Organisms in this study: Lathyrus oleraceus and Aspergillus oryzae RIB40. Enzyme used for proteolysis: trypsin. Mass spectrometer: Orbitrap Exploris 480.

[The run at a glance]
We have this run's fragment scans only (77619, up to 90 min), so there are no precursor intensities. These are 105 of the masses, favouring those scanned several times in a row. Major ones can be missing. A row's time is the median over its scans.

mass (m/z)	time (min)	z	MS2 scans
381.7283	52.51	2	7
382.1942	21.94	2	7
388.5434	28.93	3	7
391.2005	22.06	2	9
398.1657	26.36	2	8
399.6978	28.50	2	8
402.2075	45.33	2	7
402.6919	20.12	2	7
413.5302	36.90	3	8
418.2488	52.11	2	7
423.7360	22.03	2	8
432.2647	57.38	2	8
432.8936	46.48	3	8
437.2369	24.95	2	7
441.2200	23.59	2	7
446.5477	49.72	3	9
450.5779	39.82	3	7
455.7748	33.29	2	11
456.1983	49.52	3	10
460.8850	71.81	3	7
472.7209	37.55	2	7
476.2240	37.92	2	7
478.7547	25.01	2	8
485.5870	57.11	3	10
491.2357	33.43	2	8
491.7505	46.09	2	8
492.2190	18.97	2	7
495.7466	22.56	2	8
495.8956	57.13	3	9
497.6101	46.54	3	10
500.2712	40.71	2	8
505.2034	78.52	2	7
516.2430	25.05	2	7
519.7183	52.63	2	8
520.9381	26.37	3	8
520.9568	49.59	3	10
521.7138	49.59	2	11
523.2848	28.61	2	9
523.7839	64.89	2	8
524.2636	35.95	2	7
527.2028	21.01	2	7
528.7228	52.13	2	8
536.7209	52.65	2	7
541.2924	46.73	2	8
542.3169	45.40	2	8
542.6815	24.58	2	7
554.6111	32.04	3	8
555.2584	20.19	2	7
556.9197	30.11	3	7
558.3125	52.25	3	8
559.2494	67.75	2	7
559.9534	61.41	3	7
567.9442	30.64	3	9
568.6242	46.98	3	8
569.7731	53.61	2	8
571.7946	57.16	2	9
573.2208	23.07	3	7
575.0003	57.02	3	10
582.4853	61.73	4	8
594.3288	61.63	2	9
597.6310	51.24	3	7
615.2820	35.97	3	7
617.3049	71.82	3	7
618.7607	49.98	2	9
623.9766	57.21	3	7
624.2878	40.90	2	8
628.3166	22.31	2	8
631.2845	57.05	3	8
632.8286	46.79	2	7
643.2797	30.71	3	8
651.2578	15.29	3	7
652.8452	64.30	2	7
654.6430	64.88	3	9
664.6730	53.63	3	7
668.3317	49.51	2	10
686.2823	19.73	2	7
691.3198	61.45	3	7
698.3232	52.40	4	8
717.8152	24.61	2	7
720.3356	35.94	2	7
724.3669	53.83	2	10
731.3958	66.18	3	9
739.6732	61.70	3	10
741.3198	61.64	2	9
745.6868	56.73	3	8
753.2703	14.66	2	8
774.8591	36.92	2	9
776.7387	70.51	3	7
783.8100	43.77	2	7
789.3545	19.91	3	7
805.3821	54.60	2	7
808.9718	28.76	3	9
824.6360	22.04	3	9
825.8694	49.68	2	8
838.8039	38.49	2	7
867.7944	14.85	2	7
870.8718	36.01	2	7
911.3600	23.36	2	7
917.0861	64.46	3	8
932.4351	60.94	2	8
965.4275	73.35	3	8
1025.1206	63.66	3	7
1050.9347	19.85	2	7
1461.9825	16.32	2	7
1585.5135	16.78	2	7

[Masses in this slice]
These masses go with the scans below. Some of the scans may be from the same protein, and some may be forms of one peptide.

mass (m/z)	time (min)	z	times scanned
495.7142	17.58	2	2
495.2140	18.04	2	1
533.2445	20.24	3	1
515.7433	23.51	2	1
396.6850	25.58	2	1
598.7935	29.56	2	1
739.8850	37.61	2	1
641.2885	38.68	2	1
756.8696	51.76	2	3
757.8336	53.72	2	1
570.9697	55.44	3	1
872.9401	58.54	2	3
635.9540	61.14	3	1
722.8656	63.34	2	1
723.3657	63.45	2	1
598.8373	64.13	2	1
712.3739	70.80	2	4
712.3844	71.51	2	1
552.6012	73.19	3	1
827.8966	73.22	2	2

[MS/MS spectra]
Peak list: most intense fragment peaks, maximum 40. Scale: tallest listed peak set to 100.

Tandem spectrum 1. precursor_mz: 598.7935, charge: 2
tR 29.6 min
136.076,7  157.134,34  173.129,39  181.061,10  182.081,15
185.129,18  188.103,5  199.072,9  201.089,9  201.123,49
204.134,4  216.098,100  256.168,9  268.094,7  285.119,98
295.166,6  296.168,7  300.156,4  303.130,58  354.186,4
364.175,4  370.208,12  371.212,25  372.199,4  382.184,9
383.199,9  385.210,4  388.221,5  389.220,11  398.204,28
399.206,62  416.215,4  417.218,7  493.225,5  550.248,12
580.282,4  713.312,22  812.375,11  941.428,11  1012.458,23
Explained peaks: 204.134 -> y2 +GK, 493.225 -> y5 +SSD, 550.248 -> y6 +G, 713.312 -> y7 +Y, 812.375 -> y8 +V, 941.428 -> y9 +E, 1012.458 -> y10 +A, 185.129 -> b2 +AI, 256.168 -> b3 +A, 385.210 -> b4 +E, 157.134 -> a2, 300.156 -> int AEV, 136.076 -> imm. Y
Possible peptides:
1. AIAEVYGSSDGK (firm)
Protein: Catalase-peroxidase (katG, Q2TW34)

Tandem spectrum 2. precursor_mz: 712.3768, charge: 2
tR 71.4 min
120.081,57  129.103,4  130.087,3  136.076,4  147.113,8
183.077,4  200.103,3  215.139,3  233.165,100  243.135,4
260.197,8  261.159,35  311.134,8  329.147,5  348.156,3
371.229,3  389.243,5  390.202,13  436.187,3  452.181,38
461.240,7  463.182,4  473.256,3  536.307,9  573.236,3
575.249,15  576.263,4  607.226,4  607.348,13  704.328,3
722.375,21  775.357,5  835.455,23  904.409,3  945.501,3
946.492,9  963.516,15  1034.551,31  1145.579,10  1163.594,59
Explained peaks: 147.113 -> y1 +K, 260.197 -> y2 +L, 389.243 -> y3 +E, 536.307 -> y4 +F, 607.348 -> y5 +A, 722.375 -> y6 +D, 835.455 -> y7 +L, 963.516 -> y8 +Q, 1034.551 -> y9 +A, 1163.594 -> y10 +E, 261.159 -> b2 +FI, 390.202 -> b3 +E, 461.240 -> b4 +A, 129.103 -> y1-H2O, 130.087 -> y1-NH3, 371.229 -> y3-H2O, 945.501 -> y8-H2O, 946.492 -> y8-NH3, 473.256 -> y8-H2O++, 1145.579 -> y10-H2O, 233.165 -> a2, 200.103 -> int AQ, 215.139 -> int IE-CO, 243.135 -> int IE, 311.134 -> int EAQ-H2O, 329.147 -> int EAQ, 348.156 -> int AFE, 463.182 -> int DAFE, 120.081 -> imm. F
Possible peptides:
1. FIEAQLDAFELK (firm)
Protein: Glucan 1,3-beta-glucosidase A (exgA, Q7Z9L3)

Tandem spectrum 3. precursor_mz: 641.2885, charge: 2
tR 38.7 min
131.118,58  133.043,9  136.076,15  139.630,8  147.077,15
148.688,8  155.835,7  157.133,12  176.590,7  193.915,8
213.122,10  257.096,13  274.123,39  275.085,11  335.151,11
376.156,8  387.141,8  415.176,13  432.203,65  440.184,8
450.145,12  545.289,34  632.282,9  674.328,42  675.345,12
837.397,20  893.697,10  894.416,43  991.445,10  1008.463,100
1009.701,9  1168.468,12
Explained peaks: 335.151 -> y2 +C(cam)R, 432.203 -> y3 +P, 545.289 -> y4 +L, 674.328 -> y5 +E, 837.397 -> y6 +Y, 894.416 -> y7 +G, 1008.463 -> y8 +N, 274.123 -> b2 +LC(cam), 415.176 -> y3-NH3, 991.445 -> y8-NH3, 632.282 -> p-H2O++, 133.043 -> imm. C(cam), 136.076 -> imm. Y
Possible peptides:
1. LC(cam)NGYELPC(cam)R (firm)
Protein: DNA, SC111 (AO090701000505, Q2U8A8)

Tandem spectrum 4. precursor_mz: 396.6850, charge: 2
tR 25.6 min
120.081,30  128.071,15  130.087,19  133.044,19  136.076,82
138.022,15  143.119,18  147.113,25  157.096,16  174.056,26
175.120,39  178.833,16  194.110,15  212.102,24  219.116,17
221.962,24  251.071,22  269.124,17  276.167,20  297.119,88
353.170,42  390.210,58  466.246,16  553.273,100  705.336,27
Explained peaks: none made
Possible peptides: unknown

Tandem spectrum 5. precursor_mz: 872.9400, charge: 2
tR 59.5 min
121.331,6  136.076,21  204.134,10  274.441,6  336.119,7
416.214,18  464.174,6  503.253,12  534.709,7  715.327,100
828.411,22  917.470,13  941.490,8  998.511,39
Explained peaks: 204.134 -> y2 +GK, 416.214 -> y4 +PD, 503.253 -> y5 +S, 715.327 -> y7 +PD, 828.411 -> y8 +I, 941.490 -> y9 +L, 998.511 -> y10 +G, 917.470 -> b9, 336.119 -> int YGD, 136.076 -> imm. Y
Possible peptides:
1. AVYGDQLGLIPDSPDGK (good)
Protein: DNA, SC111 (AO090701000505, Q2U8A8)

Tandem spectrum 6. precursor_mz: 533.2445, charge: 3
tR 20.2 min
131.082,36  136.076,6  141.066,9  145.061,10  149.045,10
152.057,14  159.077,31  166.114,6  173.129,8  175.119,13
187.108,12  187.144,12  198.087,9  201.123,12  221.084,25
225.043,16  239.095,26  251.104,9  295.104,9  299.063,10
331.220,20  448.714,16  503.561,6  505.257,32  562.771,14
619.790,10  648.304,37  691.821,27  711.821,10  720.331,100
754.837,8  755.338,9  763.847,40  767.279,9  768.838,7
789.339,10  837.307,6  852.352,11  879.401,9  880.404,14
Explained peaks: 175.119 -> y1 +R, 331.220 -> y2 +R, 166.114 -> y2++, 448.714 -> y7++, 505.257 -> y8++ +I, 562.771 -> y9++ +D, 619.790 -> y10++ +N, 648.304 -> y11++ +G, 691.821 -> y12++ +S, 720.331 -> y13++ +G, 763.847 -> y14++ +S, 159.077 -> b2 +AS, 879.401 -> y7-NH3, 711.821 -> y13-NH3++, 754.837 -> y14-H2O++, 755.338 -> y14-NH3++, 141.066 -> b2-H2O, 198.087 -> b3-H2O, 131.082 -> a2, 145.061 -> int SG, 136.076 -> imm. Y
Possible peptides:
1. ASGSGNDIYEGTDRR (firm)
Protein: Catalase-peroxidase (katG, Q2TW34)

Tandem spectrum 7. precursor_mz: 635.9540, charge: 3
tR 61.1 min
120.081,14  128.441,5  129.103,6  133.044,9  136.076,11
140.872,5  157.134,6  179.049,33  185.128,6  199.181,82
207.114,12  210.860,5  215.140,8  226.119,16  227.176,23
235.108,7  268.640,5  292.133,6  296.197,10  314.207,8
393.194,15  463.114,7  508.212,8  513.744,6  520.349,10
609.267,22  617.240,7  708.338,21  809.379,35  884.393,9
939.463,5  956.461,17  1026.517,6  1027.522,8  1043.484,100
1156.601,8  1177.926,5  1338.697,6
Explained peaks: none made
Possible peptides: unknown
Part of the spectrum fits: LISFTVTDSMR, 2+, precursor 635.33. Ions: 227.176 -> b2, 314.207 -> b3, 393.194 -> y3, 609.267 -> y5, 708.338 -> y6, 809.379 -> y7, 1043.484 -> y9

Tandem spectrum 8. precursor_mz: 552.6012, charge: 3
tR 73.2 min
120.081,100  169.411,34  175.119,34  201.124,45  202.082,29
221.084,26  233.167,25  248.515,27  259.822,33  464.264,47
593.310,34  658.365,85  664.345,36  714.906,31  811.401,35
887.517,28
Explained peaks: 175.119 -> y1 +R, 464.264 -> y4 +AFA, 593.310 -> y5 +E, 664.345 -> y6 +A, 811.401 -> y7 +F, 233.167 -> a2, 120.081 -> imm. F
Possible peptides:
1. FLENPDQFAEAFAR isolated at M+1 (good)
Protein: Catalase-peroxidase (katG, Q2TW34)

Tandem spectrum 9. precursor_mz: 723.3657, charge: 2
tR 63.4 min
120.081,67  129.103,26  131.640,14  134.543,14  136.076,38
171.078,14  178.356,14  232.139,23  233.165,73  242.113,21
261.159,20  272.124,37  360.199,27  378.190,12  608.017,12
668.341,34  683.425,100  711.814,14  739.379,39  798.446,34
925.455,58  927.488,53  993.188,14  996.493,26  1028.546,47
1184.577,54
Explained peaks: 668.341 -> y6, 739.379 -> y7 +A, 925.455 -> y8 +W, 996.493 -> y9 +A, 1184.577 -> y11 +ST, 261.159 -> b2 +FI, 233.165 -> a2, 120.081 -> imm. F
Possible peptides:
1. FISTAWASASTFR isolated at M+1 (good)
Protein: Catalase-peroxidase (katG, Q2TW34)

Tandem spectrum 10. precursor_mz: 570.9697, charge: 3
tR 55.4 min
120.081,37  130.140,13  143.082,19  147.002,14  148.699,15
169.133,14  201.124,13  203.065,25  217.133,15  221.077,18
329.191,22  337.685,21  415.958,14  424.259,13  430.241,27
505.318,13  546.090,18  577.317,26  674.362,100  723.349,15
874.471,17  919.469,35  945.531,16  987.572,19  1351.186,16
Explained peaks: 329.191 -> y3 +PGR, 430.241 -> y4 +T, 577.317 -> y5 +F, 674.362 -> y6 +P, 337.685 -> y6++, 874.471 -> y8 +TV, 987.572 -> y9 +I, 143.082 -> b2 +AA, 723.349 -> b8, 919.469 -> b10-H2O, 201.124 -> int TV, 203.065 -> int SD, 120.081 -> imm. F
Possible peptides:
1. AASDAGHIITVPFTPGR isolated at M+1 (good)
Protein: Catalase-peroxidase (katG, Q2TW34)

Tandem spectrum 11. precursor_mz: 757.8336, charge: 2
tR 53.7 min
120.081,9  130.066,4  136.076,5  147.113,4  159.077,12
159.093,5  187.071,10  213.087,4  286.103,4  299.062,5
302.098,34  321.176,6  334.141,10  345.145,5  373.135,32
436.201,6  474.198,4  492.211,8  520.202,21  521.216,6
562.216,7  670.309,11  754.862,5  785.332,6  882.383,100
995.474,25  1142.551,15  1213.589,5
Explained peaks: 147.113 -> y1 +K, 321.176 -> y3 +SS, 436.201 -> y4 +D, 670.309 -> y6 +AY, 785.332 -> y7 +D, 882.383 -> y8 +P, 995.474 -> y9 +I, 1142.551 -> y10 +F, 1213.589 -> y11 +A, 187.071 -> b2 +DA, 302.098 -> b3 +D, 373.135 -> b4 +A, 520.202 -> b5 +F, 159.077 -> a2, 492.211 -> a5, 213.087 -> int PD, 334.141 -> int DAF, 562.216 -> int PDAYD, 120.081 -> imm. F, 136.076 -> imm. Y
Possible peptides:
1. DADAFIPDAYDSSK (firm)
Protein: Catalase-peroxidase (katG, Q2TW34)

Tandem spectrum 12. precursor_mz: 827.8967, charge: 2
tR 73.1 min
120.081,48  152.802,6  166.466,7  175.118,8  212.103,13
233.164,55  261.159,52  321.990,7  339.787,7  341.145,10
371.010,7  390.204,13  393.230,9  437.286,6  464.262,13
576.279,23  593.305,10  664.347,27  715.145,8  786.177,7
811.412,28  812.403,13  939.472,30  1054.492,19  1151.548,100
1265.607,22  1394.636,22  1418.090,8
Explained peaks: 175.118 -> y1 +R, 393.230 -> y3 +FA, 464.262 -> y4 +A, 593.305 -> y5 +E, 664.347 -> y6 +A, 811.412 -> y7 +F, 939.472 -> y8 +Q, 1054.492 -> y9 +D, 1151.548 -> y10 +P, 576.279 -> y10++, 1265.607 -> y11 +N, 1394.636 -> y12 +E, 261.159 -> b2 +FL, 390.204 -> b3 +E, 233.164 -> a2, 212.103 -> int NP, 341.145 -> int ENP, 120.081 -> imm. F
Possible peptides:
1. FLENPDQFAEAFAR (firm)
Protein: Catalase-peroxidase (katG, Q2TW34)

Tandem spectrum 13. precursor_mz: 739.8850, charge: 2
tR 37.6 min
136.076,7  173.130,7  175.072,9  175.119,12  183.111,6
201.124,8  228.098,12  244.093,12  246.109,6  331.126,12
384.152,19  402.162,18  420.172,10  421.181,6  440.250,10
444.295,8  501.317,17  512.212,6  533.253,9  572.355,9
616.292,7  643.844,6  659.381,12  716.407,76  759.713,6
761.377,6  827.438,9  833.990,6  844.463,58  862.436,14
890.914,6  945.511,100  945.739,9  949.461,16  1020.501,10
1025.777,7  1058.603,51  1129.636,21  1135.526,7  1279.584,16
Explained peaks: 175.119 -> y1 +R, 444.295 -> y4 +GVL, 501.317 -> y5 +G, 572.355 -> y6 +A, 659.381 -> y7 +S, 716.407 -> y8 +G, 844.463 -> y9 +Q, 945.511 -> y10 +T, 1058.603 -> y11 +L, 1129.636 -> y12 +A, 175.072 -> b2 +SS, 420.172 -> b5 +SSA, 533.253 -> b6 +L, 827.438 -> y9-NH3, 643.844 -> y14-NH3++, 244.093 -> b3-H2O, 331.126 -> b4-H2O, 402.162 -> b5-H2O, 616.292 -> b7-H2O, 228.098 -> int SSA-H2O, 246.109 -> int SSA
Possible peptides:
1. SSSSALTQGSAGGVLR isolated at M+1 (firm)
Protein: DNA, SC111 (AO090701000505, Q2U8A8)

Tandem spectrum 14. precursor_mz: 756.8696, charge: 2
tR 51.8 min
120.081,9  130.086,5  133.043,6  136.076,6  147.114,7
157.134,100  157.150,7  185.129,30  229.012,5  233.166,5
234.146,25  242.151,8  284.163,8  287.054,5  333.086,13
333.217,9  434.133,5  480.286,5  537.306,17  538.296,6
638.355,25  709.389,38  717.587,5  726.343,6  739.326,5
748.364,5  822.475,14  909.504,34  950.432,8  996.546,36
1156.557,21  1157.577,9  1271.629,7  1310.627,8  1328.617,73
Explained peaks: 147.114 -> y1 +K, 234.146 -> y2 +S, 333.217 -> y3 +V, 480.286 -> y4 +F, 537.306 -> y5 +G, 638.355 -> y6 +T, 709.389 -> y7 +A, 822.475 -> y8 +L, 909.504 -> y9 +S, 996.546 -> y10 +S, 1156.557 -> y11 +C(cam), 1328.617 -> y13 +GD, 185.129 -> b2 +AI, 242.151 -> b3 +G, 130.086 -> y1-NH3, 1310.627 -> y13-H2O, 157.134 -> a2, 748.364 -> p-NH3++, 333.086 -> int GDC(cam), 120.081 -> imm. F, 133.043 -> imm. C(cam)
Possible peptides:
1. AIGDC(cam)SSLATGFVSK (firm)
Protein: Glucan 1,3-beta-glucosidase A (exgA, Q7Z9L3)

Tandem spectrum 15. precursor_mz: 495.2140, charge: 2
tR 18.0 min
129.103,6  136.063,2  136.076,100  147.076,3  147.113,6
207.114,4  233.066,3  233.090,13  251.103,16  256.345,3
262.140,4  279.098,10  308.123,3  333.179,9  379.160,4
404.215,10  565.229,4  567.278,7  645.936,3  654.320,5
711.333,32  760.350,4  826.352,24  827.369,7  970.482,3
Explained peaks: 147.113 -> y1 +K, 262.140 -> y2 +D, 333.179 -> y3 +A, 404.215 -> y4 +A, 567.278 -> y5 +Y, 711.333 -> y7 +GS, 826.352 -> y8 +D, 279.098 -> b2 +YD, 129.103 -> y1-H2O, 251.103 -> a2, 308.123 -> a3, 379.160 -> int GSYA, 136.076 -> imm. Y
Possible peptides:
1. YDGSYAADK (firm)
Protein: Glucan 1,3-beta-glucosidase A (exgA, Q7Z9L3)

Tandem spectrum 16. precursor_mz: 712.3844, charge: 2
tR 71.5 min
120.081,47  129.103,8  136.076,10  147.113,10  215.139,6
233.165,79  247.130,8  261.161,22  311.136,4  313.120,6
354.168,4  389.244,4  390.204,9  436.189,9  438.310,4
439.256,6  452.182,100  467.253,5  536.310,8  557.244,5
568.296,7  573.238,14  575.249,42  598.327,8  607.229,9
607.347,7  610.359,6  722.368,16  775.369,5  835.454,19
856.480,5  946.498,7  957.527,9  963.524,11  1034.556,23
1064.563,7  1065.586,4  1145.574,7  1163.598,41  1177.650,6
The same precursor as scan 2 and at about the same time. The peaks in common include that scan's y3, y4, y5, y6, y7, y8, y9 and y10.
Explained peaks: 147.113 -> y1 +K, 389.244 -> y3 +EL, 536.310 -> y4 +F, 607.347 -> y5 +A, 722.368 -> y6 +D, 835.454 -> y7 +L, 963.524 -> y8 +Q, 1034.556 -> y9 +A, 1163.598 -> y10 +E, 261.161 -> b2 +FI, 390.204 -> b3 +E, 129.103 -> y1-H2O, 946.498 -> y8-NH3, 233.165 -> a2, 120.081 -> imm. F
Possible peptides:
1. FIEAQLDAFELK (good)
Protein: Glucan 1,3-beta-glucosidase A (exgA, Q7Z9L3)

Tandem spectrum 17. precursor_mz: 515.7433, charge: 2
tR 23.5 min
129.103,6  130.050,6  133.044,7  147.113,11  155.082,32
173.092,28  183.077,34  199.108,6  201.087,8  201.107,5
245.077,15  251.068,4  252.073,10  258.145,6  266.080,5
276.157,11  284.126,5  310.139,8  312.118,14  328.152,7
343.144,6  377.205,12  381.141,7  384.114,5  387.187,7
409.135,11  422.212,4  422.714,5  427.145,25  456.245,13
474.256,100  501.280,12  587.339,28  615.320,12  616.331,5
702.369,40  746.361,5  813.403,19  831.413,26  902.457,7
Explained peaks: none made
Possible peptides: unidentified

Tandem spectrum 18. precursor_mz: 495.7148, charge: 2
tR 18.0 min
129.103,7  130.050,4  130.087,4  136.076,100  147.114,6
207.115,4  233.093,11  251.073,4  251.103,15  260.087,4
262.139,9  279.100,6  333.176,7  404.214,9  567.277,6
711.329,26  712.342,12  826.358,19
Explained peaks: 147.114 -> y1 +K, 262.139 -> y2 +D, 333.176 -> y3 +A, 404.214 -> y4 +A, 567.277 -> y5 +Y, 711.329 -> y7 +GS, 826.358 -> y8 +D, 279.100 -> b2 +YD, 129.103 -> y1-H2O, 130.087 -> y1-NH3, 251.103 -> a2, 260.087 -> int DGS, 136.076 -> imm. Y
Possible peptides:
1. YDGSYAADK isolated at M+1 (firm)
Protein: Glucan 1,3-beta-glucosidase A (exgA, Q7Z9L3)

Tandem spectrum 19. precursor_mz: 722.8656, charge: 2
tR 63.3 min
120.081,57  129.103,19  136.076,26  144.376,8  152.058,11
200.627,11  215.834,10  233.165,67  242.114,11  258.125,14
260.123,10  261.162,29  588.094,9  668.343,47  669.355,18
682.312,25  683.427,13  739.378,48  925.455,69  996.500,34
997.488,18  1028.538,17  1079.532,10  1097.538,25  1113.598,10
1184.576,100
Explained peaks: 668.343 -> y6, 739.378 -> y7 +A, 925.455 -> y8 +W, 996.500 -> y9 +A, 1097.538 -> y10 +T, 1184.576 -> y11 +S, 261.162 -> b2 +FI, 1079.532 -> y10-H2O, 233.165 -> a2, 258.125 -> int AW, 120.081 -> imm. F
Possible peptides:
1. FISTAWASASTFR (firm)
Protein: Catalase-peroxidase (katG, Q2TW34)

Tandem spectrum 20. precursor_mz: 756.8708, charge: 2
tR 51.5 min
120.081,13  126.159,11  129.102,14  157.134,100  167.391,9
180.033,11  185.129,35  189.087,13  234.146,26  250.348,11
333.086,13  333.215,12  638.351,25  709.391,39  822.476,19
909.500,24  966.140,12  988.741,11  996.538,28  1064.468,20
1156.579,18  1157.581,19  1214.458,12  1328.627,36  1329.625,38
Same precursor as scan 14 and at about the same time. Recurring here: that scan's y3, y6, y7, y8, y9, y10, y11 and y13.
Explained peaks: 234.146 -> y2 +SK, 333.215 -> y3 +V, 638.351 -> y6 +TGF, 709.391 -> y7 +A, 822.476 -> y8 +L, 909.500 -> y9 +S, 996.538 -> y10 +S, 1156.579 -> y11 +C(cam), 1328.627 -> y13 +GD, 185.129 -> b2 +AI, 129.102 -> y1-H2O, 157.134 -> a2, 333.086 -> int GDC(cam), 120.081 -> imm. F, 1157.581 -> y11 isotope, 1329.625 -> y13 isotope
Possible peptides:
1. AIGDC(cam)SSLATGFVSK (firm)
Protein: Glucan 1,3-beta-glucosidase A (exgA, Q7Z9L3)

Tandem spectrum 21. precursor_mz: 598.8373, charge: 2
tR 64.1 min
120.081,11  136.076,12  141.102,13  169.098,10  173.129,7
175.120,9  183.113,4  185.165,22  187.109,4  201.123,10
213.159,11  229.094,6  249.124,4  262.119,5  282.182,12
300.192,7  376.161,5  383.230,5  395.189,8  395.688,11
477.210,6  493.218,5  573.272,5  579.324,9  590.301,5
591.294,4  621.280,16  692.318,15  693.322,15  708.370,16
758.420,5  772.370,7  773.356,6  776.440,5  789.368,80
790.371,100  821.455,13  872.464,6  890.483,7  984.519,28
Explained peaks: 175.120 -> y1 +R, 579.324 -> y4 +YLQ, 708.370 -> y5 +E, 821.455 -> y6 +L, 984.519 -> y7 +Y, 213.159 -> b2 +LV, 185.165 -> a2, 136.076 -> imm. Y
Possible peptides:
1. LVYLEYLQR (firm)
Protein: DNA, SC111 (AO090701000505, Q2U8A8)

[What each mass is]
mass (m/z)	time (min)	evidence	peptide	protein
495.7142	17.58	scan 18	YDGSYAADK isolated at M+1	exgA
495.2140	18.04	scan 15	YDGSYAADK	exgA
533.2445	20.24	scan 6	ASGSGNDIYEGTDRR	katG
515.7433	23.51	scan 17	unknown	-
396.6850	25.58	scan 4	unknown	-
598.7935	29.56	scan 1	AIAEVYGSSDGK	katG
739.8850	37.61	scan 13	SSSSALTQGSAGGVLR isolated at M+1	DNA, SC111 (Q2U8A8)
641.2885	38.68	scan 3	LC(cam)NGYELPC(cam)R	DNA, SC111 (Q2U8A8)
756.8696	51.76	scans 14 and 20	AIGDC(cam)SSLATGFVSK	exgA
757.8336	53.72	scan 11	DADAFIPDAYDSSK	katG
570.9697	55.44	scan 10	AASDAGHIITVPFTPGR isolated at M+1	katG
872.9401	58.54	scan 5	AVYGDQLGLIPDSPDGK	DNA, SC111 (Q2U8A8)
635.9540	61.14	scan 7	unknown	-
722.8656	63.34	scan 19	FISTAWASASTFR	katG
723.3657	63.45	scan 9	FISTAWASASTFR isolated at M+1	katG
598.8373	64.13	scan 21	LVYLEYLQR	DNA, SC111 (Q2U8A8)
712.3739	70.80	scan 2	FIEAQLDAFELK	exgA
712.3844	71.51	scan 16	FIEAQLDAFELK	exgA
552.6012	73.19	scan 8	FLENPDQFAEAFAR isolated at M+1	katG
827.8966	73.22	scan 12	FLENPDQFAEAFAR	katG

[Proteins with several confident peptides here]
- Scans 1, 6, 8, 9, 10, 11, 12 and 19: 6 peptides of Catalase-peroxidase (katG, Q2TW34). These scans cover residues 369-382, 408-421, 483-495, 565-581, 680-694 and 717-728 of its 751 residues.
- Scans 2, 14, 15, 16, 18 and 20: 3 peptides of Glucan 1,3-beta-glucosidase A (exgA, Q7Z9L3). These scans cover residues 319-342 and 354-365 of its 405 residues.
- Scans 3, 5, 13 and 21: 4 peptides of DNA, SC111 (AO090701000505, Q2U8A8). These scans cover residues 85-93, 177-193, 198-213 and 296-305 of its 458 residues.